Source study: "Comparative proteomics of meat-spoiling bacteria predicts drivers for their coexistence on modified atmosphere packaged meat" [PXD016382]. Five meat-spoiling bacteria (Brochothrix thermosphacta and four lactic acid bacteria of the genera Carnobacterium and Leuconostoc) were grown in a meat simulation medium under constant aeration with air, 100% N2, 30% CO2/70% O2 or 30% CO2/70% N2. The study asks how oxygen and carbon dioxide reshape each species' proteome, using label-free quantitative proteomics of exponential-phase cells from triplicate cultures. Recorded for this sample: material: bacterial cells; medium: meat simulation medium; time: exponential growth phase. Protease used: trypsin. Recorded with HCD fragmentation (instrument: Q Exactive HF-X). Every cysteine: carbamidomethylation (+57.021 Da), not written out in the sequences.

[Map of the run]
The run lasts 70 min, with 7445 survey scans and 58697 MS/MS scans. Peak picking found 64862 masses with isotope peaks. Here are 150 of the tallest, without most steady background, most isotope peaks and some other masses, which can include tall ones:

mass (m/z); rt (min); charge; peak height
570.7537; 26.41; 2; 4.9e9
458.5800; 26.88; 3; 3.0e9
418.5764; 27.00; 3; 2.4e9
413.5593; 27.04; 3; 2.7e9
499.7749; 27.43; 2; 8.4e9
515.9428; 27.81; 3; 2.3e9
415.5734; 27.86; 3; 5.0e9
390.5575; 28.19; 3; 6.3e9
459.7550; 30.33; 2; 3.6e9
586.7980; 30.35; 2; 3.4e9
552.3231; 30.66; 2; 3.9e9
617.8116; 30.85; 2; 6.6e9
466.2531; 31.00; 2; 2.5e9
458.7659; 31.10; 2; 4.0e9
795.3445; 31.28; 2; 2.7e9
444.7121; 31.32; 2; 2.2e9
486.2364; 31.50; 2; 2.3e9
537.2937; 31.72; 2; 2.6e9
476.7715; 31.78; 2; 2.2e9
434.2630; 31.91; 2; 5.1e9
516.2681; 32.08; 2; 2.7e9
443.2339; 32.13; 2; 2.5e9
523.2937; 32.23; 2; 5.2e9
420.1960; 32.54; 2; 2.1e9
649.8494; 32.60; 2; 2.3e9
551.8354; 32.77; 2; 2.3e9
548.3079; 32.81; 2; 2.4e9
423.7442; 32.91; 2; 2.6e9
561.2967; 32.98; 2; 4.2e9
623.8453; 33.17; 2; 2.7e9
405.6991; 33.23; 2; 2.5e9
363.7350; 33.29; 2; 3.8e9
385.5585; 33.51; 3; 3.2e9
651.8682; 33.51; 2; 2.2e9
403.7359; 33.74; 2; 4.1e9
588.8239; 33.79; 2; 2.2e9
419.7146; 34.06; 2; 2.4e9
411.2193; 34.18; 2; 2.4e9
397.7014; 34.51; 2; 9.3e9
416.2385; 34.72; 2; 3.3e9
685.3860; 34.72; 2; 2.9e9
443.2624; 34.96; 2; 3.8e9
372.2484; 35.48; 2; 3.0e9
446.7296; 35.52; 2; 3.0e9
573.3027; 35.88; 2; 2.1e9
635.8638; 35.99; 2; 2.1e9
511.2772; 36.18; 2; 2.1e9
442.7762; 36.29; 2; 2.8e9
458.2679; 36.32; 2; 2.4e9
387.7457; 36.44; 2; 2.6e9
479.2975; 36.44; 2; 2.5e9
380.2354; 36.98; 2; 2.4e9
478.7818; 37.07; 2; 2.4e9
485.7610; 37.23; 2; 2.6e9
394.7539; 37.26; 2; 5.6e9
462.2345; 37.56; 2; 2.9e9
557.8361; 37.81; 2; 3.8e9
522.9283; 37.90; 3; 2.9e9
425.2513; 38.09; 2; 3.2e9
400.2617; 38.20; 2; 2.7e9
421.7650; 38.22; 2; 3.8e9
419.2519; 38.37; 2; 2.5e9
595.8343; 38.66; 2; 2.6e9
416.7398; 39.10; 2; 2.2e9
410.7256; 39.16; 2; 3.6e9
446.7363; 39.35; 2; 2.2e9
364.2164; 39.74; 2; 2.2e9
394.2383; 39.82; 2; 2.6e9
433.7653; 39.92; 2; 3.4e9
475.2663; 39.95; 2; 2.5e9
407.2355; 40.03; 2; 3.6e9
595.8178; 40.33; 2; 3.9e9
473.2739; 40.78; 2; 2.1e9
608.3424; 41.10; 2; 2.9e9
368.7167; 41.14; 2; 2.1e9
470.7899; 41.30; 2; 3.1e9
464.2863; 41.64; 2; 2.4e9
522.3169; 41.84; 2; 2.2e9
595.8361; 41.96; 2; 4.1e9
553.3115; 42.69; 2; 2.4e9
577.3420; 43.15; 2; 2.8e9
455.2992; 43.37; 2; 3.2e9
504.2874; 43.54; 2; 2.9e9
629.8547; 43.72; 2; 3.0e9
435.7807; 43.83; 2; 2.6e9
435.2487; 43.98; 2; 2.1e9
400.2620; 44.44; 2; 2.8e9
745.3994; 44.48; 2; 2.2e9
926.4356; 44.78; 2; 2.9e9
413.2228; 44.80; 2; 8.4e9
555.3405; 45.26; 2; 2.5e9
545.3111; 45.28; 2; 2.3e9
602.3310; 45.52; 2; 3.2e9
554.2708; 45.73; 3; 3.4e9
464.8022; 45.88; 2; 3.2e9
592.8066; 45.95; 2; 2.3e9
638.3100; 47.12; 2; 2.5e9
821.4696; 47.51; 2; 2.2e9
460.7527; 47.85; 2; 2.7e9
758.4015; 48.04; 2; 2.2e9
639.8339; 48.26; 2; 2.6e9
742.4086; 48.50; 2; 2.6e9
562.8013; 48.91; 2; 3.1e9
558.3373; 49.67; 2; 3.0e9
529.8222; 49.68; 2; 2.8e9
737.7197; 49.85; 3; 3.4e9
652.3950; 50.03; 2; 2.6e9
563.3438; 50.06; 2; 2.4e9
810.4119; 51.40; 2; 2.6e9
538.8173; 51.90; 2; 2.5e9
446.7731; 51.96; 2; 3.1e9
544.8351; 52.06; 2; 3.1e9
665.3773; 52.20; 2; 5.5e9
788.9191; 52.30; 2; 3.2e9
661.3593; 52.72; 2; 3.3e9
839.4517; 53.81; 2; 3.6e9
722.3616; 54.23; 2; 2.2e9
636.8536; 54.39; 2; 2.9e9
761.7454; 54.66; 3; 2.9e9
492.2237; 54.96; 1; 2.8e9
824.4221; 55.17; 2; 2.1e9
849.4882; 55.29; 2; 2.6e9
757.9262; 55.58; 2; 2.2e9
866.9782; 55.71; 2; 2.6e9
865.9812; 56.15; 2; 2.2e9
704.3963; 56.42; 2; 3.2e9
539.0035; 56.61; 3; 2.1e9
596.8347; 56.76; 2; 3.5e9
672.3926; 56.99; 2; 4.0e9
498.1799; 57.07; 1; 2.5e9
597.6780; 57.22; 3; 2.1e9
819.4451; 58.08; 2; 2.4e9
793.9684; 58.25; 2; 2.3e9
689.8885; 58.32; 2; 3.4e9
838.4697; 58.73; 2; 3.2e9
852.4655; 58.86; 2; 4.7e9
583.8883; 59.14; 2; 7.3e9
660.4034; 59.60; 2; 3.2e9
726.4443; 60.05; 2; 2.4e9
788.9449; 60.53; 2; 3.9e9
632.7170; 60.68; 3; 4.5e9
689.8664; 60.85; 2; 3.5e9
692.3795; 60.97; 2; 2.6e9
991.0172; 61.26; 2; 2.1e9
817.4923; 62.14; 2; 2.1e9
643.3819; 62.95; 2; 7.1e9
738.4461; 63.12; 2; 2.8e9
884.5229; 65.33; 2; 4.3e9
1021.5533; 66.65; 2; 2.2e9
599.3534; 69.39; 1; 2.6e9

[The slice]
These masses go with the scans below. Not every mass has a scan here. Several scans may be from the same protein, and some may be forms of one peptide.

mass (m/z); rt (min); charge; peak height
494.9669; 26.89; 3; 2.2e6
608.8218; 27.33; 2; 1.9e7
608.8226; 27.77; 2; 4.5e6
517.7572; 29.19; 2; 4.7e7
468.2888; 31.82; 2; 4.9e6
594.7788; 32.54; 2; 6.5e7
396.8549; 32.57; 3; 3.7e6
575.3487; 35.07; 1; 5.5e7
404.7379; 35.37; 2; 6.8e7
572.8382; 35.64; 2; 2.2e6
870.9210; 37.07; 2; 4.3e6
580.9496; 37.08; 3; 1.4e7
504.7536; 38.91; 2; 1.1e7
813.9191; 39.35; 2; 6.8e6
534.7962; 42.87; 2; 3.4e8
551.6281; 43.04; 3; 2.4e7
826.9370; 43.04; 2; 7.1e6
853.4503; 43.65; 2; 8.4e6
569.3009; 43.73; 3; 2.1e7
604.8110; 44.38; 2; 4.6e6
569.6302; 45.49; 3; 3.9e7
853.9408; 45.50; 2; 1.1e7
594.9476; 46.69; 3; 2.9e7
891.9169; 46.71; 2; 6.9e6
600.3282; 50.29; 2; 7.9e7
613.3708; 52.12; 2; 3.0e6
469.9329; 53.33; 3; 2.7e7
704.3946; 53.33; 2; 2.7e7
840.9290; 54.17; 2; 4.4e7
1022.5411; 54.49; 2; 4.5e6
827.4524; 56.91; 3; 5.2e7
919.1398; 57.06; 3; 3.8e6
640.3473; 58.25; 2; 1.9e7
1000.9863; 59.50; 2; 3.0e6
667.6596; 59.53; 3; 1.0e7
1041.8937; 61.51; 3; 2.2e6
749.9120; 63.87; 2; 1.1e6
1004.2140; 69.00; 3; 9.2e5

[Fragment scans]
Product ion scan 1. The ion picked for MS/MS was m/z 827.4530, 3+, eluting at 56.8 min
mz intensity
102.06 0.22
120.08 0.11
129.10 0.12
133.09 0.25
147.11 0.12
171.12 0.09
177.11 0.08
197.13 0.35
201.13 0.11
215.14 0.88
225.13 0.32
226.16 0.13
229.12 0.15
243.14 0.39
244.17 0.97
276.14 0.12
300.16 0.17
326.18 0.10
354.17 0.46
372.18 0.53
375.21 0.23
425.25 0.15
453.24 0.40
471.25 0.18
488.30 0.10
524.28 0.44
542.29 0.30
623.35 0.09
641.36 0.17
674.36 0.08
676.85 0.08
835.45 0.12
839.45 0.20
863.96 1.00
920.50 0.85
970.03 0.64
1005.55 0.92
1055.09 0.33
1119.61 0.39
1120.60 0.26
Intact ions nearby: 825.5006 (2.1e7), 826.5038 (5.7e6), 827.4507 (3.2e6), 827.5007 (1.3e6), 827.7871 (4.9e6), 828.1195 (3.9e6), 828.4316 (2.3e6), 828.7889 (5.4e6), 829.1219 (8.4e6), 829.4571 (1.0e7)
Interpretation: EIEVAVLGNERPEVSLAGEIMPK
Confidence in the match: secure, 99%
Labelled peaks: {"y1 +K": 147.11, "y2 +P": 244.17, "y3 +M": 375.21, "y4 +I": 488.30, "y6 +GE": 674.36, "y15++": 835.45, "y16++ +G": 863.96, "y17++ +L": 920.50, "y18++ +V": 970.03, "y19++ +A": 1005.55, "y20++ +V": 1055.09, "y21++ +E": 1119.61, "b2 +EI": 243.14, "b3 +E": 372.18, "b4 +V": 471.25, "b5 +A": 542.29, "b6 +V": 641.36, "y1-H2O": 129.10, "y2-H2O": 226.16, "b2-H2O": 225.13, "b3-H2O": 354.17, "b4-H2O": 453.24, "b5-H2O": 524.28, "b6-H2O": 623.35, "a1": 102.06, "a2": 215.14, "int VA": 171.12, "int SL": 201.13, "int EV": 229.12, "int EVA": 300.16, "int PEV": 326.18}

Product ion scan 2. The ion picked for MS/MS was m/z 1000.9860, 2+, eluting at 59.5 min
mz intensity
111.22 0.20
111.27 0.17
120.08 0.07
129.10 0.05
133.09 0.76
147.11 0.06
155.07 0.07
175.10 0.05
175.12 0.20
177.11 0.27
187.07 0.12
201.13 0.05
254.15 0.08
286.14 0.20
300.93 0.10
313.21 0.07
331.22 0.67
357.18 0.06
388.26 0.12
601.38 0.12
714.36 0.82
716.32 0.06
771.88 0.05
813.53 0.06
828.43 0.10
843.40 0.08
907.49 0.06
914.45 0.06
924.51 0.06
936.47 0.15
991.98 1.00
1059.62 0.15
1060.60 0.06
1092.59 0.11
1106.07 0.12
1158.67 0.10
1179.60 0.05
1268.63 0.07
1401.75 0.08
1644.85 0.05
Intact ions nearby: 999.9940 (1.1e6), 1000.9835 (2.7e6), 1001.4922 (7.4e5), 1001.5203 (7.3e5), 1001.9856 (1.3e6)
Interpretation: ESELDAAMTEAFLFDRR
Confidence in the match: secure, 99%
Labelled peaks: {"y1 +R": 175.12, "y2 +R": 331.22, "y7": 924.51, "y12++": 714.36, "y13++ +D": 771.88, "y14++ +L": 828.43, "y16++ +SE": 936.47, "b7": 716.32, "y2-H2O": 313.21, "y7-NH3": 907.49, "y10-NH3": 1268.63, "parent-H2O++": 991.98, "int DA": 187.07, "imm(F)": 120.08}

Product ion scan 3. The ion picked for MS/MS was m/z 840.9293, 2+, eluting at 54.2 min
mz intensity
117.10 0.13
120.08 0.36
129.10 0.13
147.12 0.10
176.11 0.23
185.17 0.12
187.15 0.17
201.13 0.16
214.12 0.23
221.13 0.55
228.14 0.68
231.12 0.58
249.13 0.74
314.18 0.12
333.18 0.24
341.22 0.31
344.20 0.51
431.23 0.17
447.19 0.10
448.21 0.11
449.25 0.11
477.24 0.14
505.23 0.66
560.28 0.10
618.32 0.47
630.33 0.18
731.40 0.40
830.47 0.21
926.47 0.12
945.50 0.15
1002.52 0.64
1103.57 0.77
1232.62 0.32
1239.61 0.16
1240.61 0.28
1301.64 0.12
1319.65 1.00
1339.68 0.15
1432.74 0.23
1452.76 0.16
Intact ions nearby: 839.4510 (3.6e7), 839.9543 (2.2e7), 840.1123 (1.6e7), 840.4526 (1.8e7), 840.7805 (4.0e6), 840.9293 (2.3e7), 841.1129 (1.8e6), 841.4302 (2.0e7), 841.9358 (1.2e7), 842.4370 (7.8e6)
Interpretation: FTISETGDVLLGDGEK
Confidence in the match: secure, 99%
Labelled peaks: {"y1 +K": 147.12, "y3 +GE": 333.18, "y4 +D": 448.21, "y5 +G": 505.23, "y6 +L": 618.32, "y7 +L": 731.40, "y8 +V": 830.47, "y9 +D": 945.50, "y10 +G": 1002.52, "y11 +T": 1103.57, "y12 +E": 1232.62, "y13 +S": 1319.65, "y14 +I": 1432.74, "b2 +FT": 249.13, "b4 +IS": 449.25, "y1-H2O": 129.10, "y13-H2O": 1301.64, "b2-H2O": 231.12, "b3-H2O": 344.20, "b4-H2O": 431.23, "b5-H2O": 560.28, "a2": 221.13, "int IS": 201.13, "imm(F)": 120.08}

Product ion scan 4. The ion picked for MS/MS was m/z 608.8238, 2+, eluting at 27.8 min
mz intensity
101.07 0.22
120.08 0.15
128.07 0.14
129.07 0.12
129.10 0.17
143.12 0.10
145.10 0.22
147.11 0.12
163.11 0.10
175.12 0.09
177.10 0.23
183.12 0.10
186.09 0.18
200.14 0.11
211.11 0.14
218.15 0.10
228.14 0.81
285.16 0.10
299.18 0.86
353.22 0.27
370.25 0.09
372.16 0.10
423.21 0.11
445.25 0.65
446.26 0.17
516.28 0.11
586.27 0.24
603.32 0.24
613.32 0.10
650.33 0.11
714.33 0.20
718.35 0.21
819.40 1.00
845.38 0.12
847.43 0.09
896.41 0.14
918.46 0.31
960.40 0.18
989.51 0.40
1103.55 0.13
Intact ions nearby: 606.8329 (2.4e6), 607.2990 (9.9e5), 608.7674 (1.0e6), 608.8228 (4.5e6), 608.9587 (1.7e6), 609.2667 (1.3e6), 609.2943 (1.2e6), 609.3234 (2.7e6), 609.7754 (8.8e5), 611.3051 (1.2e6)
Interpretation: INAVTN[Deamidated]SAPNSK
Confidence in the match: secure, 99%
Labelled peaks: {"y1 +K": 147.11, "y4 +PNS": 445.25, "y5 +A": 516.28, "y6 +S": 603.32, "y7 +N[Deamidated]": 718.35, "y8 +T": 819.40, "y9 +V": 918.46, "y10 +A": 989.51, "y11 +N": 1103.55, "b2 +IN": 228.14, "b3 +A": 299.18, "y1-H2O": 129.10, "b2-NH3": 211.11, "a2": 200.14, "int NA": 186.09, "int NAV": 285.16}

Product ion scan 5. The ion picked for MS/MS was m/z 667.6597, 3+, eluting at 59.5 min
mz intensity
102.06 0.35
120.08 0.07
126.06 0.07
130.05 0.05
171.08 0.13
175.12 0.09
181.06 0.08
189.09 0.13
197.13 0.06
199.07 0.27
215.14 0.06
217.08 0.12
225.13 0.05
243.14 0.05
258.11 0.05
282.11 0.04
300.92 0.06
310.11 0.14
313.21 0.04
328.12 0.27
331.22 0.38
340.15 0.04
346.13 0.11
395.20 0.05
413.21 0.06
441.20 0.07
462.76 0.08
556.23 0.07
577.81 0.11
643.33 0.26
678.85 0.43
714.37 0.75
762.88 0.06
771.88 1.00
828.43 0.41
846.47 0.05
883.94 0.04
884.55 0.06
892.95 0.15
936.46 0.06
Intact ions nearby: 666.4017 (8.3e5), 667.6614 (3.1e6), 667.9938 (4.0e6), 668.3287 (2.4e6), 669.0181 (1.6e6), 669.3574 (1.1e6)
Same neutral mass as scan 2, at another charge and at about the same time. The peaks in common include scan 2's y1, y2, y12++, y13++, y14++ and y16++.
Interpretation: ESELDAAMTEAFLFDRR
Confidence in the match: secure, 99%
Labelled peaks: {"y1 +R": 175.12, "y2 +R": 331.22, "y7++": 462.76, "y9++ +TE": 577.81, "y10++ +M": 643.33, "y11++ +A": 678.85, "y12++ +A": 714.37, "y13++ +D": 771.88, "y14++ +L": 828.43, "y15++ +E": 892.95, "y16++ +S": 936.46, "b2 +ES": 217.08, "b3 +E": 346.13, "y2-H2O": 313.21, "y13-H2O++": 762.88, "y15-H2O++": 883.94, "b2-H2O": 199.07, "b3-H2O": 328.12, "b4-H2O": 441.20, "b5-H2O": 556.23, "a1": 102.06, "a2": 189.09, "int EL-CO": 215.14, "int EL-H2O": 225.13, "int EL": 243.14, "int DAA": 258.11, "imm(F)": 120.08}

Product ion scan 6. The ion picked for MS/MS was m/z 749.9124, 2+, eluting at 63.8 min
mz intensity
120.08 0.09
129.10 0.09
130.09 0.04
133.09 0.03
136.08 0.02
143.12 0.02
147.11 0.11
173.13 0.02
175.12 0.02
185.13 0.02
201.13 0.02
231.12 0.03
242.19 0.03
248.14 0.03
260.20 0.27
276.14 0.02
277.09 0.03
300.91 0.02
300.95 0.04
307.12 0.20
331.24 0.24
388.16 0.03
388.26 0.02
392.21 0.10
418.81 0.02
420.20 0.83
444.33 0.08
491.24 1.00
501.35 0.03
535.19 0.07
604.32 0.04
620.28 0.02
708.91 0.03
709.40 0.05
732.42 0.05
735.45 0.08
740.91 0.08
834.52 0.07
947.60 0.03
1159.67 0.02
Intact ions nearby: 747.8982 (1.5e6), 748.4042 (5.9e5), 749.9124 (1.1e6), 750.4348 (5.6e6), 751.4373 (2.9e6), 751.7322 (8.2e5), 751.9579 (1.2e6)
Interpretation: QFEM[Oxidation]IVSFLGAIK
Confidence in the match: secure, 99%
Labelled peaks: {"y1 +K": 147.11, "y2 +I": 260.20, "y3 +A": 331.24, "y4 +G": 388.26, "y5 +L": 501.35, "y7 +SF": 735.45, "y8 +V": 834.52, "y9 +I": 947.60, "b2 +QF": 276.14, "y1-H2O": 129.10, "y1-NH3": 130.09, "y2-H2O": 242.19, "b3-NH3": 388.16, "b4-NH3": 535.19, "a2": 248.14, "parent-H2O++": 740.91, "imm(F)": 120.08}

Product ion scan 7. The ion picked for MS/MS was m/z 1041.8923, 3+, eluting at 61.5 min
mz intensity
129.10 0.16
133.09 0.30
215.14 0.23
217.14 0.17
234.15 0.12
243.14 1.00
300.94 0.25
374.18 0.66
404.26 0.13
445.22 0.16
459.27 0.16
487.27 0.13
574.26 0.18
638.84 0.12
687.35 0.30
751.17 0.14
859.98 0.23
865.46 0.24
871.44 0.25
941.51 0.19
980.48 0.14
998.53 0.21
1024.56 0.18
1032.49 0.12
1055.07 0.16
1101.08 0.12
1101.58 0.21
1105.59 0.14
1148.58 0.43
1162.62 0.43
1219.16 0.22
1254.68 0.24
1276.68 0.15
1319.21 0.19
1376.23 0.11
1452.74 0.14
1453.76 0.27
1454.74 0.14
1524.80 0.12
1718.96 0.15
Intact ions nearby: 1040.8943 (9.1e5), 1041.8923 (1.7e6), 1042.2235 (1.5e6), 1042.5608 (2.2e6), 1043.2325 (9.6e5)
Interpretation: LEMIEAINTLNYPVFVKPAN[Deamidated]MGSSVGISK
Confidence in the match: secure, 98%
Labelled peaks: {"y2 +SK": 234.15, "y4 +GI": 404.26, "y9": 865.46, "y10 +N[Deamidated]": 980.48, "y12 +PA": 1148.58, "y13 +K": 1276.68, "y13++": 638.84, "y17": 1718.96, "y17++": 859.98, "y18++ +Y": 941.51, "y19++ +N": 998.53, "y20++ +L": 1055.07, "y21++ +T": 1105.59, "y22++ +N": 1162.62, "y23++ +I": 1219.16, "y24++ +A": 1254.68, "y25++ +E": 1319.21, "b2 +LE": 243.14, "b3 +M": 374.18, "b4 +I": 487.27, "b6 +EA": 687.35, "y1-H2O": 129.10, "a2": 215.14, "a4": 459.27, "int MIEA": 445.22}

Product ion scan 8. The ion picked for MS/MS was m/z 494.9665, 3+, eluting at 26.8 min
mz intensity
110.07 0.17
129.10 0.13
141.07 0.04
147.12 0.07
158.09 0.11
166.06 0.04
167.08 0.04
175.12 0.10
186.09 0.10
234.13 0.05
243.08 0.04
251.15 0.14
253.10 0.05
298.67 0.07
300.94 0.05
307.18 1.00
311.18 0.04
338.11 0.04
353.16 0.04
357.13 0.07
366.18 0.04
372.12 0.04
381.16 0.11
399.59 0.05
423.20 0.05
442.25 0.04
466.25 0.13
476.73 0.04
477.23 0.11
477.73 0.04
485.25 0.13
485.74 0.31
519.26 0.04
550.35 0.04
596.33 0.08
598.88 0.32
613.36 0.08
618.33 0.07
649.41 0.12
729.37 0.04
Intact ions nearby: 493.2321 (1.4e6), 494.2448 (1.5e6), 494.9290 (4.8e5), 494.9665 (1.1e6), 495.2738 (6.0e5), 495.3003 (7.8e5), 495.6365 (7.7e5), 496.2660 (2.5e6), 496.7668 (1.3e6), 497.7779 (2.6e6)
Interpretation: NATPGGVVKKGEVVK
Confidence in the match: probable, 90%
Labelled peaks: {"y1 +K": 147.12, "y11++": 550.35, "y12++ +P": 598.88, "y12+++": 399.59, "y13++ +T": 649.41, "b2 +NA": 186.09, "y1-H2O": 129.10, "b4-H2O": 366.18, "b5-H2O": 423.20, "a2": 158.09, "int PGGV": 311.18}

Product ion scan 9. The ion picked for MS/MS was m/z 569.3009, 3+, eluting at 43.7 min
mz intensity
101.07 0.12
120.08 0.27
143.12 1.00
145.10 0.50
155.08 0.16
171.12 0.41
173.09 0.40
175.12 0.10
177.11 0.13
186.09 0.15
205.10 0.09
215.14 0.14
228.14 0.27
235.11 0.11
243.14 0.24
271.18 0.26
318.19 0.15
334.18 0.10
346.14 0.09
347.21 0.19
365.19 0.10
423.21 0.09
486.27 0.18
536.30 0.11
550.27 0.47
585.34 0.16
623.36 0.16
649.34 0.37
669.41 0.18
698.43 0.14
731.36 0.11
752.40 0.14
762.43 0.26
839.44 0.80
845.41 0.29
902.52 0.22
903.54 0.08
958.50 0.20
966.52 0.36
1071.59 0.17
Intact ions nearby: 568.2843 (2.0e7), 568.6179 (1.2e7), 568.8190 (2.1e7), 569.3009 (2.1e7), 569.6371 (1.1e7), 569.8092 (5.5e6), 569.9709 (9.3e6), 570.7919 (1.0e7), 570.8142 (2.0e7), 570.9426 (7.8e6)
Interpretation: TAESFVLINGQHAYR
Confidence in the match: secure, 99%
Labelled peaks: {"y1 +R": 175.12, "y6": 731.36, "y7 +N": 845.41, "y7++": 423.21, "y8 +I": 958.50, "y9 +L": 1071.59, "y9++": 536.30, "b2 +TA": 173.09, "b12++": 649.34, "b2-H2O": 155.08, "a2": 145.10, "int SFV": 334.18, "imm(Q)": 101.07, "imm(F)": 120.08}
Probably co-isolated: AVGFLVGQAM[Oxidation]K (2+), giving b2 171.12, b3 228.14, y3 365.19, y5 550.27, y7 762.43, y9 966.52

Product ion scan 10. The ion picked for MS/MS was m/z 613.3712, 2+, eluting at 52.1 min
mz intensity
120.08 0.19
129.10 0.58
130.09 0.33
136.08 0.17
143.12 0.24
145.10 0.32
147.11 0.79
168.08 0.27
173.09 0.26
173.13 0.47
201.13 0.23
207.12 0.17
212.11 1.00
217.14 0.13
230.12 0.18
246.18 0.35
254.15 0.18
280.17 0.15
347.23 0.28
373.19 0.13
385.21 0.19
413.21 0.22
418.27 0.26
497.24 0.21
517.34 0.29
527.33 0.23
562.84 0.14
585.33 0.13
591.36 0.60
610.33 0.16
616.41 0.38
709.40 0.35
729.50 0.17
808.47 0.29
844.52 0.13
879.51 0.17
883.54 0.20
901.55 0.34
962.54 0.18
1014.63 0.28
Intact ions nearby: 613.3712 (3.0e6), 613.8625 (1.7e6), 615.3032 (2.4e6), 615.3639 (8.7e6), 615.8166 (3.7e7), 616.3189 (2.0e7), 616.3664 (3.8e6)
Interpretation: T[Dehydrated]AGIGDIVVATVK
Confidence in the match: outside chance, 25%
Close rivals: TAGIGD[Dehydrated]IVVATVK (outside chance, 10%); none of these (favoured, 65%)
Too few site-determining ions to place the modification firmly.
Labelled peaks for the first candidate: {"y1 +K": 147.11, "y2 +V": 246.18, "y3 +T": 347.23, "y4 +A": 418.27, "y5 +V": 517.34, "y6 +V": 616.41, "y7 +I": 729.50, "y8 +D": 844.52, "y9 +G": 901.55, "y10 +I": 1014.63, "b3 +T[Dehydrated]AG": 212.11, "b6 +IGD": 497.24, "b7 +I": 610.33, "b8 +V": 709.40, "b9 +V": 808.47, "b10 +A": 879.51, "y1-H2O": 129.10, "y1-NH3": 130.09, "y9-H2O": 883.54, "y11-H2O++": 527.33, "y12-H2O++": 562.84, "b11-H2O": 962.54, "int AT-CO": 145.10, "int AT": 173.09, "int TV-CO": 173.13, "int TV": 201.13}

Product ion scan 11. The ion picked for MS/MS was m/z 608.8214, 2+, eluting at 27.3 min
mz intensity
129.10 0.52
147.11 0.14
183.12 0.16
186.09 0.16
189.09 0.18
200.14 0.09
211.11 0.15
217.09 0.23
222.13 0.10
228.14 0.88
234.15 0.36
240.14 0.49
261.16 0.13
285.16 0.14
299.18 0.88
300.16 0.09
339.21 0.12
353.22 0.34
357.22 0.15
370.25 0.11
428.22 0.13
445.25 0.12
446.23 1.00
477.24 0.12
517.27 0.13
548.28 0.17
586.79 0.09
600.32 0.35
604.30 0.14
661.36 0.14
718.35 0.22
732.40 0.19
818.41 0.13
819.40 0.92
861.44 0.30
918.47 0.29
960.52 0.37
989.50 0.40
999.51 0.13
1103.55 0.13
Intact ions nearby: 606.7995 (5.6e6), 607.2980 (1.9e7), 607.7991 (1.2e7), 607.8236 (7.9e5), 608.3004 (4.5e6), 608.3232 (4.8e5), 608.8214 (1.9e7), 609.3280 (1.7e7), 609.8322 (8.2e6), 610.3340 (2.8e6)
Same precursor as scan 4 and at about the same time. A modification may sit on another residue here, which would move the fragments between the two sites. Recurring here: scan 4's b2, b3, y1, y7, y8, y9, y10 and y11.
Interpretation: INAVTNSAPN[Deamidated]SK
Confidence in the match: secure, 98%
Labelled peaks: {"y1 +K": 147.11, "y2 +S": 234.15, "y4 +PN[Deamidated]": 446.23, "y5 +A": 517.27, "y6 +S": 604.30, "y7 +N": 718.35, "y8 +T": 819.40, "y9 +V": 918.47, "y10 +A": 989.50, "y11 +N": 1103.55, "b2 +IN": 228.14, "b3 +A": 299.18, "y1-H2O": 129.10, "y4-H2O": 428.22, "b2-NH3": 211.11, "a2": 200.14, "int NA": 186.09, "int NAV": 285.16}

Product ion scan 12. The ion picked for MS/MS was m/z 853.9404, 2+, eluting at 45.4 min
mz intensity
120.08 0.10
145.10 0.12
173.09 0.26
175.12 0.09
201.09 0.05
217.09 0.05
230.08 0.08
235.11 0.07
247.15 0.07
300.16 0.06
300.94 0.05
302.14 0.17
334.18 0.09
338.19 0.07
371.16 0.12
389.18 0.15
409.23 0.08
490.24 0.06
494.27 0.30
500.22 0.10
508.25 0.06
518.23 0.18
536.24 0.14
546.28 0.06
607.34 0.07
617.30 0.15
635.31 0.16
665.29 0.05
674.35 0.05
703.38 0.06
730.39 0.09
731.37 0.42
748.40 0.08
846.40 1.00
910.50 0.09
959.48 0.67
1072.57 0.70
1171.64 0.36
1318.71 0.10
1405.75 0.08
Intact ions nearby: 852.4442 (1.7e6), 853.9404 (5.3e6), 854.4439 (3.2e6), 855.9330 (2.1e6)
Compared with scan 9, the neutral mass is about 0.99 Da heavier. The peaks in common include scan 9's b2, y1 and y6. Moved by the same mass: scan 9's y7 to 846.40, y8 to 959.48, y9 to 1072.57.
Interpretation: TAESFVLIN[Deamidated]GQHAYR
Confidence in the match: secure, 99%
Labelled peaks: {"y1 +R": 175.12, "y2 +Y": 338.19, "y3 +A": 409.23, "y4 +H": 546.28, "y5 +Q": 674.35, "y6 +G": 731.37, "y7 +N[Deamidated]": 846.40, "y8 +I": 959.48, "y9 +L": 1072.57, "y10 +V": 1171.64, "y11 +F": 1318.71, "y12 +S": 1405.75, "y12++": 703.38, "b2 +TA": 173.09, "b3 +E": 302.14, "b5 +SF": 536.24, "b6 +V": 635.31, "b7 +L": 748.40, "b4-H2O": 371.16, "b5-H2O": 518.23, "b6-H2O": 617.30, "b7-H2O": 730.39, "a2": 145.10, "a5": 508.25, "int AE": 201.09, "int ES": 217.09, "int SF": 235.11, "int FV": 247.15, "int SFV": 334.18, "imm(F)": 120.08}

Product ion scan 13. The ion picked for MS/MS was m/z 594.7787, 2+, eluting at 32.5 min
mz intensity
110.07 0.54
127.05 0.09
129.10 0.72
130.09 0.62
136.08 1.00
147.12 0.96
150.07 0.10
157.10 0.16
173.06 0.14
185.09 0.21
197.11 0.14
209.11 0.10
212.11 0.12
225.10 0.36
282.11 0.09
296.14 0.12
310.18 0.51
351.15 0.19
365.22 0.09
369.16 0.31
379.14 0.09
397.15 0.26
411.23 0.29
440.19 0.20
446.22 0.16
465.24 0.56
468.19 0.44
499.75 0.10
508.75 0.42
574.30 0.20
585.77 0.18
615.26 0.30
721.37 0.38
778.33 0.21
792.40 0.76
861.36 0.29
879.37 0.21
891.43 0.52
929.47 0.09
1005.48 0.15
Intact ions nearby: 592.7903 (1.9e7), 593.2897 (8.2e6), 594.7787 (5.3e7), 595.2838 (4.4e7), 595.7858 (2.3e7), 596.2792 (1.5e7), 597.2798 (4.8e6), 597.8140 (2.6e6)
Interpretation: GDSHAFYTYK
Confidence in the match: secure, 99%
Labelled peaks: {"y1 +K": 147.12, "y2 +Y": 310.18, "y3 +T": 411.23, "y4 +Y": 574.30, "y5 +F": 721.37, "y6 +A": 792.40, "y7 +H": 929.47, "y7++": 465.24, "y8++ +S": 508.75, "b2 +GD": 173.06, "b4 +SH": 397.15, "b5 +A": 468.19, "b6 +F": 615.26, "b7 +Y": 778.33, "b8 +T": 879.37, "b8++": 440.19, "y1-H2O": 129.10, "y1-NH3": 130.09, "y8-H2O++": 499.75, "b4-H2O": 379.14, "b8-H2O": 861.36, "a4": 369.16, "parent-H2O++": 585.77, "int SH-CO": 197.11, "int HA": 209.11, "int SH": 225.10, "int SHA": 296.14, "imm(H)": 110.07, "imm(Y)": 136.08}

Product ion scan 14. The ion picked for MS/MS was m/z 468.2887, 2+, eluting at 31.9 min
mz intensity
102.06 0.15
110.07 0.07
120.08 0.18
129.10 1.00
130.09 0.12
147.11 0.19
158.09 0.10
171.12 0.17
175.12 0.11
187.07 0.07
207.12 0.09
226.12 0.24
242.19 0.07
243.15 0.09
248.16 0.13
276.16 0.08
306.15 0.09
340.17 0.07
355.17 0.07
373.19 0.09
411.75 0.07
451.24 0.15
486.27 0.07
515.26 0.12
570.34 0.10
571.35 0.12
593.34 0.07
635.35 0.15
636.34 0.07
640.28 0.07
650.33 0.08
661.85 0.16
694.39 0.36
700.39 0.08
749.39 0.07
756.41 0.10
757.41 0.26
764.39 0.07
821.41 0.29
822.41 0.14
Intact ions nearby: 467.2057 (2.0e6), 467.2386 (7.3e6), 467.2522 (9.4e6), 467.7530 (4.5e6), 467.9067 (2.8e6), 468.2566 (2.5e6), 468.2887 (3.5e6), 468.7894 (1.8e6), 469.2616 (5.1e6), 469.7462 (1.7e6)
Interpretation: LKTGFIEK
Confidence in the match: probable, 95%
Labelled peaks: {"y1 +K": 147.11, "y2 +E": 276.16, "y5 +GFI": 593.34, "y6 +T": 694.39, "y7++ +K": 411.75, "b2 +LK": 242.19, "y1-H2O": 129.10, "y1-NH3": 130.09, "imm(E)": 102.06, "imm(F)": 120.08}

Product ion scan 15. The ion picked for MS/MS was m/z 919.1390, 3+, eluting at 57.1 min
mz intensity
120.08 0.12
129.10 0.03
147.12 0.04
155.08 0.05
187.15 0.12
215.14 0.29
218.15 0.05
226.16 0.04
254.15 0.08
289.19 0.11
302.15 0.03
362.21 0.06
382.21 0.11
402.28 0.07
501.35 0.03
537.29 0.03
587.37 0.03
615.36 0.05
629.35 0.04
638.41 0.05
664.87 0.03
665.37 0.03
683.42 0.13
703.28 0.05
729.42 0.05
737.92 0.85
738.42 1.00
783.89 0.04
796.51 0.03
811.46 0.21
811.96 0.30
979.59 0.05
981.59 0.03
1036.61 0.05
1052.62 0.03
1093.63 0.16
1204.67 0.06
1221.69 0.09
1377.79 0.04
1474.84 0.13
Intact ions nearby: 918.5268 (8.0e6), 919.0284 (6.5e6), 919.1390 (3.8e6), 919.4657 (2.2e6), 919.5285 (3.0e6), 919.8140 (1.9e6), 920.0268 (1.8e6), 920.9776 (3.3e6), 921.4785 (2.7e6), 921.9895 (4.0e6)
Interpretation: HQWMSQSDFSNGIALANALPGPIATK via the M+1 peak
Confidence in the match: uncertain, 45%
Close rivals: HQWMSQSDFSN[Deamidated]GIALANALPGPIATK (outside chance, 15%); none of these (uncertain, 40%)
The 1 Da shift has two readings: isotope or deamidation.
Labelled peaks for the first candidate: {"y1 +K": 147.12, "y7": 683.42, "y8 +L": 796.51, "y10 +NA": 981.59, "y11 +A": 1052.62, "y1-H2O": 129.10, "imm(F)": 120.08}

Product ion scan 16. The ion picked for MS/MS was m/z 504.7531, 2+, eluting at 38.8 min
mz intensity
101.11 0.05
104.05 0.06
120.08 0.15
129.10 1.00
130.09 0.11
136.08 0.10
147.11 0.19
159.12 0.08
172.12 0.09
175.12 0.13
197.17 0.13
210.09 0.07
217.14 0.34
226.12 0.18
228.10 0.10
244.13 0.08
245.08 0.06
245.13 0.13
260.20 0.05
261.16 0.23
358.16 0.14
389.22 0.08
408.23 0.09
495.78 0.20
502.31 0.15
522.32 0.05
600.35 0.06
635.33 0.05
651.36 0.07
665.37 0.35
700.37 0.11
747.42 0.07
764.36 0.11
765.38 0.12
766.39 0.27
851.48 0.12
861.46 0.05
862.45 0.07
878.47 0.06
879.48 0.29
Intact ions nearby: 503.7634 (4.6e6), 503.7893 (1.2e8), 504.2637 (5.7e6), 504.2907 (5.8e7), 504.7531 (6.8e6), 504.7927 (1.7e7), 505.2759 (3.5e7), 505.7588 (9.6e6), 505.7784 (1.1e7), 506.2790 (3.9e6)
Interpretation: MIELAM[Oxidation]ER
Confidence in the match: probable, 90%
Labelled peaks: {"y1 +R": 175.12, "y5": 635.33, "y6 +E": 764.36, "b2 +MI": 245.13, "a2": 217.14, "imm(M)": 104.05}

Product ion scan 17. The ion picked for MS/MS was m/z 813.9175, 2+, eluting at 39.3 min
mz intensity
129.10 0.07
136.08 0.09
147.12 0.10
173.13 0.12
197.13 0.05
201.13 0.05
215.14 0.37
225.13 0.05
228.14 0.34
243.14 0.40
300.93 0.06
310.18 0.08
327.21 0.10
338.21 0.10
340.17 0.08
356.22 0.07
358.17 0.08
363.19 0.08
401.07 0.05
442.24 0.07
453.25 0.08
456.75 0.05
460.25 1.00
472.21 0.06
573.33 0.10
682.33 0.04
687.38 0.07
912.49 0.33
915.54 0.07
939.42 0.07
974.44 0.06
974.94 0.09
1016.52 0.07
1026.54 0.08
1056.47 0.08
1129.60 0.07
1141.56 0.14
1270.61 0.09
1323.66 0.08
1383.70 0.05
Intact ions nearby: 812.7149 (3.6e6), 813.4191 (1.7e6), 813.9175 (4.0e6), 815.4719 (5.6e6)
Interpretation: EILEDNPQNIPSEK via the M+1 peak
Confidence in the match: probable, 90%
Labelled peaks: {"y1 +K": 147.12, "y3 +SE": 363.19, "y4 +P": 460.25, "y5 +I": 573.33, "y6 +N": 687.38, "y8 +PQ": 912.49, "y8++": 456.75, "y9 +N": 1026.54, "y10 +D": 1141.56, "y11 +E": 1270.61, "y12 +L": 1383.70, "b2 +EI": 243.14, "b3 +L": 356.22, "y1-H2O": 129.10, "y4-H2O": 442.24, "b2-H2O": 225.13, "b3-H2O": 338.21, "a2": 215.14, "int NI": 228.14, "int NPQ": 340.17, "int LED": 358.17, "int PQNI": 453.25, "int LEDN": 472.21}

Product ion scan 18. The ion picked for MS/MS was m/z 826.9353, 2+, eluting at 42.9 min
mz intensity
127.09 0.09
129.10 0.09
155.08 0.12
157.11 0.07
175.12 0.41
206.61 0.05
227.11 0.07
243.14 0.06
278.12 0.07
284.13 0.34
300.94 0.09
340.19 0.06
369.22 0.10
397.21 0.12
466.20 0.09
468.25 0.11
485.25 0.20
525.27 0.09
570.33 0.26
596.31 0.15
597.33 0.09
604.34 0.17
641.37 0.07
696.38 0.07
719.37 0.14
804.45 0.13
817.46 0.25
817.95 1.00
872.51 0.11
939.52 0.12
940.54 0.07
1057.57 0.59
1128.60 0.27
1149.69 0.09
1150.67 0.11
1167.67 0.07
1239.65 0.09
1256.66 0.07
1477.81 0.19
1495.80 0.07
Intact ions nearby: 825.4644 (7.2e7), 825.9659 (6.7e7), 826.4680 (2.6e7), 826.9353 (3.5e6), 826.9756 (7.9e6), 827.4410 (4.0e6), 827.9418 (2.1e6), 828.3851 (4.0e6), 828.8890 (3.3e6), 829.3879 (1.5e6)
Interpretation: GPELQAPIQN[Deamidated]SEQLK
Confidence in the match: secure, 98%
Labelled peaks: {"y5": 604.34, "y6 +N[Deamidated]": 719.37, "y9 +PIQ": 1057.57, "y10 +A": 1128.60, "y11 +Q": 1256.66, "b2 +GP": 155.08, "b3 +E": 284.13, "b4 +L": 397.21, "b5 +Q": 525.27, "b6 +A": 596.31, "y1-H2O": 129.10, "a2": 127.09, "a4": 369.22, "int PEL": 340.19, "int PELQ": 468.25}

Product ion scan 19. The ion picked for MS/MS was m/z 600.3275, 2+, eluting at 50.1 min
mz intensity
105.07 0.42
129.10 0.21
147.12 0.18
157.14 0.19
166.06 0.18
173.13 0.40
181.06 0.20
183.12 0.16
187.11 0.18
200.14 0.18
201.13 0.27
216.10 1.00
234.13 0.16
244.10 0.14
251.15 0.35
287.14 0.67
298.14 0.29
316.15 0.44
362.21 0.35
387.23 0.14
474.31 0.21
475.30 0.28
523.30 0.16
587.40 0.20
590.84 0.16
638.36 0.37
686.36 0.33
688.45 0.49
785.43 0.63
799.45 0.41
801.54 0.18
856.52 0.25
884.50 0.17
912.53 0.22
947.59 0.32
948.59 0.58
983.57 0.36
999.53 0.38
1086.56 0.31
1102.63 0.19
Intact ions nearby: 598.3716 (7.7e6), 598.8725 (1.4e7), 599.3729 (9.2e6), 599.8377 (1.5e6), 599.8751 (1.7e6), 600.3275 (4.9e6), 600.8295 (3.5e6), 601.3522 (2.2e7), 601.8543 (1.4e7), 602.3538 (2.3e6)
Interpretation: LSDVFYIGGTK
Confidence in the match: secure, 99%
Labelled peaks: {"y1 +K": 147.12, "y4 +GGT": 362.21, "y5 +I": 475.30, "y6 +Y": 638.36, "y7 +F": 785.43, "y8 +V": 884.50, "y9 +D": 999.53, "y10 +S": 1086.56, "b2 +LS": 201.13, "b3 +D": 316.15, "y1-H2O": 129.10, "b2-H2O": 183.12, "b3-H2O": 298.14, "a2": 173.13}
Probably co-isolated: SQAILYSAFAK (2+), giving b2 216.10, b3 287.14, y5 523.30, y6 686.36, y7 799.45, y8 912.53, y9 983.57

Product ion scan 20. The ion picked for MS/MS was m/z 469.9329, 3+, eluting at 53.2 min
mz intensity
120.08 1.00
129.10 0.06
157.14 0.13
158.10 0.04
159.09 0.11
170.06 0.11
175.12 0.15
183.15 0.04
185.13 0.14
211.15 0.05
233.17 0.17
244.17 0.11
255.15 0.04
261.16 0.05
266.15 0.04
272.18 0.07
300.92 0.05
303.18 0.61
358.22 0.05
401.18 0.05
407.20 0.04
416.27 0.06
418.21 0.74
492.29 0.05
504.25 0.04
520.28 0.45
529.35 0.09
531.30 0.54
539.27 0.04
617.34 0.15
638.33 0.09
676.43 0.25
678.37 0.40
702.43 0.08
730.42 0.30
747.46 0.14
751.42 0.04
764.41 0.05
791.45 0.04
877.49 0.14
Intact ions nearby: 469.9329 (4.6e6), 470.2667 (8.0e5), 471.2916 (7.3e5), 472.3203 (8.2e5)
Interpretation: KYDIPLFIDGAR
Confidence in the match: secure, 99%
Labelled peaks: {"y1 +R": 175.12, "y3 +GA": 303.18, "y4 +D": 418.21, "y5 +I": 531.30, "y5++": 266.15, "y6 +F": 678.37, "y7 +L": 791.45, "b3 +KYD": 407.20, "b4 +I": 520.28, "b5 +P": 617.34, "b6 +L": 730.42, "b7 +F": 877.49, "y1-NH3": 158.10, "y4-NH3": 401.18, "a4": 492.29, "a6": 702.43, "int IP-CO": 183.15, "int IP": 211.15, "int LF-CO": 233.17, "int LF": 261.16, "int PLF": 358.22, "imm(F)": 120.08}

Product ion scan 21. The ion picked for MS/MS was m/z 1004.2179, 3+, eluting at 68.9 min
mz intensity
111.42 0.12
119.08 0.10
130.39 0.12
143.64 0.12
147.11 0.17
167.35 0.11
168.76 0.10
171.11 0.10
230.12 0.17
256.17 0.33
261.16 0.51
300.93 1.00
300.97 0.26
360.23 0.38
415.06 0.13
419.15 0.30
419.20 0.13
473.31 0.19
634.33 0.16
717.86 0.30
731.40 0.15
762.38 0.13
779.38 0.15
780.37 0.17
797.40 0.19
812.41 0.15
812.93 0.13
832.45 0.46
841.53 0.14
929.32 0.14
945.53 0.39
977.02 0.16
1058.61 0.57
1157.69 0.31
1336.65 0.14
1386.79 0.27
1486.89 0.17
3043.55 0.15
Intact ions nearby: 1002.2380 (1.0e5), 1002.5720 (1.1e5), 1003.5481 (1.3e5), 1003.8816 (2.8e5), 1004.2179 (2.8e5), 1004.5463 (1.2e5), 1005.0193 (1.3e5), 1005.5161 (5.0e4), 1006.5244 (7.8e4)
Interpretation: AAIYNTYGPTEATVAVTQVLITEEIVNK via the M+2 peak
Confidence in the match: probable, 90%
Labelled peaks: {"y1 +K": 147.11, "y2 +N": 261.16, "y3 +V": 360.23, "y4 +I": 473.31, "y6 +EE": 731.40, "y7 +T": 832.45, "y8 +I": 945.53, "y9 +L": 1058.61, "y10 +V": 1157.69, "y12 +TQ": 1386.79, "b3 +AAI": 256.17, "b6 +YNT": 634.33, "b7 +Y": 797.40, "b7-H2O": 779.38, "b7-NH3": 780.37, "int VA": 171.11, "int TQ": 230.12}

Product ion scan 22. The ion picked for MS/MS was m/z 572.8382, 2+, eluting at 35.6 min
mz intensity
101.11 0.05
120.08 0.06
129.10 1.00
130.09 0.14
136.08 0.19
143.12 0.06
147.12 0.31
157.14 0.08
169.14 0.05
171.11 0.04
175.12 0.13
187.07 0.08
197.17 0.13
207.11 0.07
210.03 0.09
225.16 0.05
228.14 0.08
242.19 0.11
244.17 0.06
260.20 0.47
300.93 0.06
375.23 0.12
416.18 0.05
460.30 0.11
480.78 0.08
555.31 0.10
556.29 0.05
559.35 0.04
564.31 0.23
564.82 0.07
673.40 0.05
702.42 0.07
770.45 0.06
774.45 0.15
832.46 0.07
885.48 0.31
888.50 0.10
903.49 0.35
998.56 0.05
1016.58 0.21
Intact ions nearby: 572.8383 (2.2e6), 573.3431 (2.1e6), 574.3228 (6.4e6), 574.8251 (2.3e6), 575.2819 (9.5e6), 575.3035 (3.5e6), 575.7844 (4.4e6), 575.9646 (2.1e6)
Interpretation: KIETNAIDLK
Confidence in the match: secure, 99%
Labelled peaks: {"y1 +K": 147.12, "y2 +L": 260.20, "y3 +D": 375.23, "y5 +AI": 559.35, "y6 +N": 673.40, "y7 +T": 774.45, "y8 +E": 903.49, "y9 +I": 1016.58, "b2 +KI": 242.19, "b7": 770.45, "b8 +D": 885.48, "b9 +L": 998.56, "y1-H2O": 129.10, "y1-NH3": 130.09, "b2-NH3": 225.16, "a1": 101.11, "int ETNA": 416.18}

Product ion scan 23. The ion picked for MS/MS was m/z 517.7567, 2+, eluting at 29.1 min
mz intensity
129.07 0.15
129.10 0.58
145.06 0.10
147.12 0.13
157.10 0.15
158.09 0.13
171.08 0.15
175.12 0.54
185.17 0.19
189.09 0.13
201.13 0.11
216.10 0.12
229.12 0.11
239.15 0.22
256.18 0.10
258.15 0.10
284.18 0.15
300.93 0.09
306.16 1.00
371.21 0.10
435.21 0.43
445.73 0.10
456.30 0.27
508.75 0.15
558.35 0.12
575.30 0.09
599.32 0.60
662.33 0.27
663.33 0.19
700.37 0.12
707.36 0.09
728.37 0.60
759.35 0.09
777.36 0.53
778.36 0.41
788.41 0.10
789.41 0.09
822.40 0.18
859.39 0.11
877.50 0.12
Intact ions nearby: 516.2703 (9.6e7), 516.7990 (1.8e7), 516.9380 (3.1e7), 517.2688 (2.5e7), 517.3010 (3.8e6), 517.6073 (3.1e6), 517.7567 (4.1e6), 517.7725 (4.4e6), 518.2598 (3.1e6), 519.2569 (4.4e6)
Interpretation: SGLDSSGFHK
Confidence in the match: secure, 99%
Labelled peaks: {"y1 +K": 147.12, "y2 +H": 284.18, "y5 +SGF": 575.30, "y6 +S": 662.33, "y7 +D": 777.36, "y8++ +L": 445.73, "b2 +SG": 145.06, "b3 +L": 258.15, "y1-H2O": 129.10, "y7-H2O": 759.35, "parent-H2O++": 508.75}

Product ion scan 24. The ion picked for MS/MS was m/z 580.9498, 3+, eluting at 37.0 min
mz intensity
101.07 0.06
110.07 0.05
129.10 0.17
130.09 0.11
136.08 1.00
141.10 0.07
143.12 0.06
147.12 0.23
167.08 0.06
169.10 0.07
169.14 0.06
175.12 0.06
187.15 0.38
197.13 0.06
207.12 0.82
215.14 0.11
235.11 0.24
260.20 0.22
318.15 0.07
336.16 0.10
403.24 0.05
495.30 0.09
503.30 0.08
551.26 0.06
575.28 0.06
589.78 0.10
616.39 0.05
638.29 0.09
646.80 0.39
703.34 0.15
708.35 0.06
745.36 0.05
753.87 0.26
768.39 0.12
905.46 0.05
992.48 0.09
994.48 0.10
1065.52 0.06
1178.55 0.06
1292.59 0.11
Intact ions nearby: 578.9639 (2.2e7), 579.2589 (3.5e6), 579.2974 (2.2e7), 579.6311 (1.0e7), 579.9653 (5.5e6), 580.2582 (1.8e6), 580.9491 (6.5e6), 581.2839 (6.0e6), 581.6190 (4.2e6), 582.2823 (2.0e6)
Interpretation: AYTINGESHSYEELK
Confidence in the match: secure, 99%
Labelled peaks: {"y1 +K": 147.12, "y2 +L": 260.20, "y6": 768.39, "y7 +H": 905.46, "y8 +S": 992.48, "y10 +GE": 1178.55, "y10++": 589.78, "y11 +N": 1292.59, "y11++": 646.80, "y12++ +I": 703.34, "y13++ +T": 753.87, "b2 +AY": 235.11, "b3 +T": 336.16, "y1-H2O": 129.10, "y1-NH3": 130.09, "y11-NH3++": 638.29, "y13-NH3++": 745.36, "b3-H2O": 318.15, "a2": 207.12, "parent-NH3+++": 575.28, "int TI-CO": 187.15, "int TI-H2O": 197.13, "int TI": 215.14, "imm(H)": 110.07, "imm(Y)": 136.08}

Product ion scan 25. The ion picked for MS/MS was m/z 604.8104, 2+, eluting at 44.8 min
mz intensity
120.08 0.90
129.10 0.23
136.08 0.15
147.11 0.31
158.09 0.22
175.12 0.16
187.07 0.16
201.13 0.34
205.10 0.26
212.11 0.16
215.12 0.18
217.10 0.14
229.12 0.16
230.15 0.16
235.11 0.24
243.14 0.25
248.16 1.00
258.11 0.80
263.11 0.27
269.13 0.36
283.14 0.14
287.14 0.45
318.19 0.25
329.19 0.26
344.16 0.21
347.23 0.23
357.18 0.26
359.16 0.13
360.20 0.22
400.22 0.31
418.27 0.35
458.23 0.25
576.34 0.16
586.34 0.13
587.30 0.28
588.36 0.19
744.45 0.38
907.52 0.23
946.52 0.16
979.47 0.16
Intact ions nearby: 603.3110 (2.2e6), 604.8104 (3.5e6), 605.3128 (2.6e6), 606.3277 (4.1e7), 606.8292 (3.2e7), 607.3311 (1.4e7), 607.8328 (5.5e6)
Interpretation: FDENACVIIK
Confidence in the match: uncertain, 60%
Close rivals: none of these (uncertain, 40%)
Labelled peaks: {"y1 +K": 147.11, "y8": 946.52, "b2 +FD": 263.11, "a2": 235.11, "imm(F)": 120.08}

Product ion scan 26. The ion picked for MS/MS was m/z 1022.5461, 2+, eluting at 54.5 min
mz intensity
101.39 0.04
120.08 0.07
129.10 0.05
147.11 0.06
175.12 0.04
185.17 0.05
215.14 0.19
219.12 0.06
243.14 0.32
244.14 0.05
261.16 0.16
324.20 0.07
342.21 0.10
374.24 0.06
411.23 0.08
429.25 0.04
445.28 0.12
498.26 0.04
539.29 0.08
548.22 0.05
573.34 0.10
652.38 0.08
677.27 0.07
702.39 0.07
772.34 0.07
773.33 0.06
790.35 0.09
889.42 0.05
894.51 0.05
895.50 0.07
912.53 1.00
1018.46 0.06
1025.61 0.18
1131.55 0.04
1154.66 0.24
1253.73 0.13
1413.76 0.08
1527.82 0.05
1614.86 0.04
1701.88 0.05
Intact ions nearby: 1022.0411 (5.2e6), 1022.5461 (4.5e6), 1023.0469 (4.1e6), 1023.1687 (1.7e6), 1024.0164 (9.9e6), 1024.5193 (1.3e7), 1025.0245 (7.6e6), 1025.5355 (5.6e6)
Interpretation: EIVSSNCVEIPLEQAINK via the M+1 peak
Confidence in the match: secure, 99%
Labelled peaks: {"y1 +K": 147.11, "y2 +N": 261.16, "y3 +I": 374.24, "y4 +A": 445.28, "y5 +Q": 573.34, "y6 +E": 702.39, "y8 +PL": 912.53, "y9 +I": 1025.61, "y10 +E": 1154.66, "y11 +V": 1253.73, "y12 +C": 1413.76, "y15 +SSN": 1701.88, "b2 +EI": 243.14, "b3 +V": 342.21, "b4 +S": 429.25, "b7 +SNC": 790.35, "b8 +V": 889.42, "b9 +E": 1018.46, "b10 +I": 1131.55, "y1-H2O": 129.10, "y8-NH3": 895.50, "b3-H2O": 324.20, "b4-H2O": 411.23, "b5-H2O": 498.26, "b7-H2O": 772.34, "a2": 215.14, "int PLEQA": 539.29, "int PLEQAI": 652.38}

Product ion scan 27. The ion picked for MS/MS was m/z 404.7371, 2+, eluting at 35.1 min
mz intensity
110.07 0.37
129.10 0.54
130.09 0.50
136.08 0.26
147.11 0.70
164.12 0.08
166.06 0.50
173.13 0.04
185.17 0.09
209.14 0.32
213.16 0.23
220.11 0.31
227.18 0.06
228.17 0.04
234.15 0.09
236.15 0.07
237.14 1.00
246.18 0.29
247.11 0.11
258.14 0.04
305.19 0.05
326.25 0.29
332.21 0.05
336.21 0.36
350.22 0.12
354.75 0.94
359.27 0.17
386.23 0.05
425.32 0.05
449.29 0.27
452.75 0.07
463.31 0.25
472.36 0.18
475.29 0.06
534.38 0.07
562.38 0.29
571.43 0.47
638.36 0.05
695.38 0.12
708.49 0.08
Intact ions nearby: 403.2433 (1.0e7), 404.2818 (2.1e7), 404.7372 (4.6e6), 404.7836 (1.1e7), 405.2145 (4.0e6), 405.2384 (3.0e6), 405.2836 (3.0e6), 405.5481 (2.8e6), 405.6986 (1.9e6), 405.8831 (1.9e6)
Interpretation: LGYGLASK
Confidence in the match: secure, 99%
Labelled peaks: {"y1 +K": 147.11, "y2 +S": 234.15, "y3 +A": 305.19, "y5 +GL": 475.29, "y6 +Y": 638.36, "y7 +G": 695.38, "y1-H2O": 129.10, "y1-NH3": 130.09, "imm(Y)": 136.08}
Probably co-isolated: VHVILVK (2+), giving b2 237.14, y2 246.18, b3 336.21, y3 359.27, b4 449.29, y4 472.36, b5 562.38, y5 571.43, y6 708.49

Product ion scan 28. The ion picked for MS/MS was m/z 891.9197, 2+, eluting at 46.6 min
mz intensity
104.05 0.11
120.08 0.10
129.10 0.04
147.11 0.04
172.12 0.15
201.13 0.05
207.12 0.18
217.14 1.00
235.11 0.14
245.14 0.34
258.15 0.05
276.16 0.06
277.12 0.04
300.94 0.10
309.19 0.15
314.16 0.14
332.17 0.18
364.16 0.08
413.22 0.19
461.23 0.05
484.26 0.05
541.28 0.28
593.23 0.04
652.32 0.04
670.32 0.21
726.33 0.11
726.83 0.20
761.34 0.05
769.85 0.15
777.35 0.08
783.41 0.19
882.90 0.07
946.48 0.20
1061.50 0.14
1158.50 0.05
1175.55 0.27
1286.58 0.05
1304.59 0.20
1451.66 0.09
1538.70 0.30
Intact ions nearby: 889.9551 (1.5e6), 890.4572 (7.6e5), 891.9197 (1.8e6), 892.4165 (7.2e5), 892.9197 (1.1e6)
Interpretation: MISFENDYLEGAHEK
Confidence in the match: secure, 99%
Labelled peaks: {"y1 +K": 147.11, "y2 +E": 276.16, "y3 +H": 413.22, "y4 +A": 484.26, "y5 +G": 541.28, "y6 +E": 670.32, "y7 +L": 783.41, "y8 +Y": 946.48, "y9 +D": 1061.50, "y10 +N": 1175.55, "y11 +E": 1304.59, "y12 +F": 1451.66, "y12++": 726.33, "y13 +S": 1538.70, "y13++": 769.85, "b2 +MI": 245.14, "b3 +S": 332.17, "y1-H2O": 129.10, "y2-H2O": 258.15, "y6-H2O": 652.32, "y11-H2O": 1286.58, "y13-NH3++": 761.34, "b3-H2O": 314.16, "b4-H2O": 461.23, "a2": 217.14, "int IS": 201.13, "int SF-CO": 207.12, "int SF": 235.11, "int FE": 277.12, "int SFE": 364.16, "imm(M)": 104.05, "imm(F)": 120.08}

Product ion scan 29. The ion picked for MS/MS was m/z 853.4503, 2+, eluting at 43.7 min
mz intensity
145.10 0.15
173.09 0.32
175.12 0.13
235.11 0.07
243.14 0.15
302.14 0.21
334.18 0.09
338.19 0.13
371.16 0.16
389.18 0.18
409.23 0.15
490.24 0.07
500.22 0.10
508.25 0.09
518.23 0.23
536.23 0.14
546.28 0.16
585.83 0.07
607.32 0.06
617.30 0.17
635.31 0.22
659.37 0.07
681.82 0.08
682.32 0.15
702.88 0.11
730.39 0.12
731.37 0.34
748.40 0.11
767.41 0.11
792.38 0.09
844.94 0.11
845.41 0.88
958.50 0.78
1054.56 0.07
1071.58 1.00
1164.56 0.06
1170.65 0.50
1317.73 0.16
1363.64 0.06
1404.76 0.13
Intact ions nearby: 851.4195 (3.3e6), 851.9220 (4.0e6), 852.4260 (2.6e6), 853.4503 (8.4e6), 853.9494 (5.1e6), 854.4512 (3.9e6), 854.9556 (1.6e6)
Same neutral mass as scan 9, in a different charge state and at about the same time. Shared peaks include that scan's b2, y1, y6, y7, y8 and y9.
Interpretation: TAESFVLINGQHAYR
Confidence in the match: secure, 99%
Labelled peaks: {"y1 +R": 175.12, "y2 +Y": 338.19, "y3 +A": 409.23, "y4 +H": 546.28, "y6 +GQ": 731.37, "y7 +N": 845.41, "y8 +I": 958.50, "y9 +L": 1071.58, "y10 +V": 1170.65, "y10++": 585.83, "y11 +F": 1317.73, "y11++": 659.37, "y12 +S": 1404.76, "y12++": 702.88, "y13++ +E": 767.41, "b2 +TA": 173.09, "b3 +E": 302.14, "b6 +SFV": 635.31, "b7 +L": 748.40, "y9-NH3": 1054.56, "b4-H2O": 371.16, "b5-H2O": 518.23, "b6-H2O": 617.30, "b7-H2O": 730.39, "a2": 145.10, "a6": 607.32, "parent-NH3++": 844.94, "int SF": 235.11, "int SFV": 334.18}

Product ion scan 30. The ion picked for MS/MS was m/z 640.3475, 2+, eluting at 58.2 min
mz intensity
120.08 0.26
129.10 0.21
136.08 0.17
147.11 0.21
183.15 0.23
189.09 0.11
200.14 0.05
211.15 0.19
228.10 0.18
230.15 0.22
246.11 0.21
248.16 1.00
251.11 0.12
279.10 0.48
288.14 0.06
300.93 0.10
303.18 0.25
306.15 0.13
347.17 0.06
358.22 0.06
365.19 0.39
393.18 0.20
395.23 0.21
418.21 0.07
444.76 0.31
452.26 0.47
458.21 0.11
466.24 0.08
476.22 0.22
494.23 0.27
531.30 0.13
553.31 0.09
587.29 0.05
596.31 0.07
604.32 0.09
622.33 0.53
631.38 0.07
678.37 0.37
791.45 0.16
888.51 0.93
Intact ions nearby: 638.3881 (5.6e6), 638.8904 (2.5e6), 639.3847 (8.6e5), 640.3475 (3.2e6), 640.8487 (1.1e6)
Relative to scan 20, this peptide measures about 128.10 Da lighter. Shared peaks include scan 20's y3, y4, y5, y6 and y7. Moved by the same mass: that scan's b3 to 279.10 (b2 here).
Interpretation: YDIPLFIDGAR
Confidence in the match: secure, 99%
Labelled peaks: {"y3 +GAR": 303.18, "y4 +D": 418.21, "y5 +I": 531.30, "y6 +F": 678.37, "y7 +L": 791.45, "y8 +P": 888.51, "y8++": 444.76, "b2 +YD": 279.10, "a2": 251.11, "int PLF": 358.22, "imm(F)": 120.08, "imm(Y)": 136.08}

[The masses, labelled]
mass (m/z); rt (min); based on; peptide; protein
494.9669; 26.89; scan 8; NATPGGVVKKGEVVK; rplNA
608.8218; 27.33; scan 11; INAVTNSAPN[Deamidated]SK; dltA
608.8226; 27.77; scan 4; INAVTN[Deamidated]SAPNSK; dltA
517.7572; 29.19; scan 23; SGLDSSGFHK; Secreted cell wall DL-endopeptidase (A0A1D2KLN8)
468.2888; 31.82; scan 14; LKTGFIEK; Low specificity L-threonine aldolase (A0A1D2LK26)
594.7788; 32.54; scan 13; GDSHAFYTYK; ddl
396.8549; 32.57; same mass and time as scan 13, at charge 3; GDSHAFYTYK; ddl
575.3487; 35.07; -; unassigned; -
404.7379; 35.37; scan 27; LGYGLASK; Low specificity L-threonine aldolase (A0A1D2LK26)
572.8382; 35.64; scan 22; KIETNAIDLK; Secreted cell wall DL-endopeptidase (A0A1D2KLN8)
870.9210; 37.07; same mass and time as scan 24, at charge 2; AYTINGESHSYEELK; dltA
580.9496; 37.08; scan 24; AYTINGESHSYEELK; dltA
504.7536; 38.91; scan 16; MIELAM[Oxidation]ER; ddl
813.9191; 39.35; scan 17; EILEDNPQNIPSEK via the M+1 peak; Cell division protein FtsK (A0A291KJB9)
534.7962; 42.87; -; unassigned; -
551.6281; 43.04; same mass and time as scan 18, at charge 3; GPELQAPIQN[Deamidated]SEQLK; ddl
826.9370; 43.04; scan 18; GPELQAPIQN[Deamidated]SEQLK; ddl
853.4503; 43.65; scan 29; TAESFVLINGQHAYR; dltA
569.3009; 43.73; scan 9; TAESFVLINGQHAYR; dltA
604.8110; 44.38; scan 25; FDENACVIIK (uncertain); rplNA, if the peptide is right
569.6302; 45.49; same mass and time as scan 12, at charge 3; TAESFVLIN[Deamidated]GQHAYR; dltA
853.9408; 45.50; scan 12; TAESFVLIN[Deamidated]GQHAYR; dltA
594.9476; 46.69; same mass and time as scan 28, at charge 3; MISFENDYLEGAHEK; Low specificity L-threonine aldolase (A0A1D2LK26)
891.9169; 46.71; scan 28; MISFENDYLEGAHEK; Low specificity L-threonine aldolase (A0A1D2LK26)
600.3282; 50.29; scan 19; LSDVFYIGGTK; Low specificity L-threonine aldolase (A0A1D2LK26)
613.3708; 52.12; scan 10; T[Dehydrated]AGIGDIVVATVK (only a guess); rplNA, if the peptide is right
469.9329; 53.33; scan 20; KYDIPLFIDGAR; Low specificity L-threonine aldolase (A0A1D2LK26)
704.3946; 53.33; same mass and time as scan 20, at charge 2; KYDIPLFIDGAR; Low specificity L-threonine aldolase (A0A1D2LK26)
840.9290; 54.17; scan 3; FTISETGDVLLGDGEK; ddl
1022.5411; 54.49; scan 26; EIVSSNCVEIPLEQAINK via the M+1 peak; dltA
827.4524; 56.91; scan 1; EIEVAVLGNERPEVSLAGEIMPK; ddl
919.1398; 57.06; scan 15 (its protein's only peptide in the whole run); HQWMSQSDFSNGIALANALPGPIATK via the M+1 peak (only a guess); chrA, if the peptide is right (rests on one peptide)
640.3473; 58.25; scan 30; YDIPLFIDGAR; Low specificity L-threonine aldolase (A0A1D2LK26)
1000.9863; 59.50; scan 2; ESELDAAMTEAFLFDRR; ddl
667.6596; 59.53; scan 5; ESELDAAMTEAFLFDRR; ddl
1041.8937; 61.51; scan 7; LEMIEAINTLNYPVFVKPAN[Deamidated]MGSSVGISK; ddl
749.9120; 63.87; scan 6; QFEM[Oxidation]IVSFLGAIK; dltA
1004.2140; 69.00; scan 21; AAIYNTYGPTEATVAVTQVLITEEIVNK via the M+2 peak; dltA

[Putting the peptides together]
- Scans 1, 2, 3, 5, 7, 13, 16 and 18: 7 peptides of D-alanine--D-alanine ligase (ddl, A0A1D2KKK7). These scans cover residues 51-81, 171-199, 203-219, 230-262 and 350-357 of its 369 residues.
- Scans 4, 6, 9, 11, 12, 21, 24, 26 and 29: 6 peptides of D-alanine--D-alanyl carrier protein ligase (dltA, A0A1D2LZF9). These scans cover residues 7-33, 62-74, 127-144, 289-316 and 367-381 of its 505 residues.
- Scans 14, 19, 20, 27, 28 and 30: 6 peptides of Low specificity L-threonine aldolase (CNY62_00475, A0A1D2LK26). These scans cover residues 1-15, 165-184, 196-206 and 270-277 of its 341 residues.
- Scans 22 and 23: 2 peptides of Secreted cell wall DL-endopeptidase (CNY62_05650, A0A1D2KLN8). These scans cover residues 172-181 and 319-328 of its 433 residues.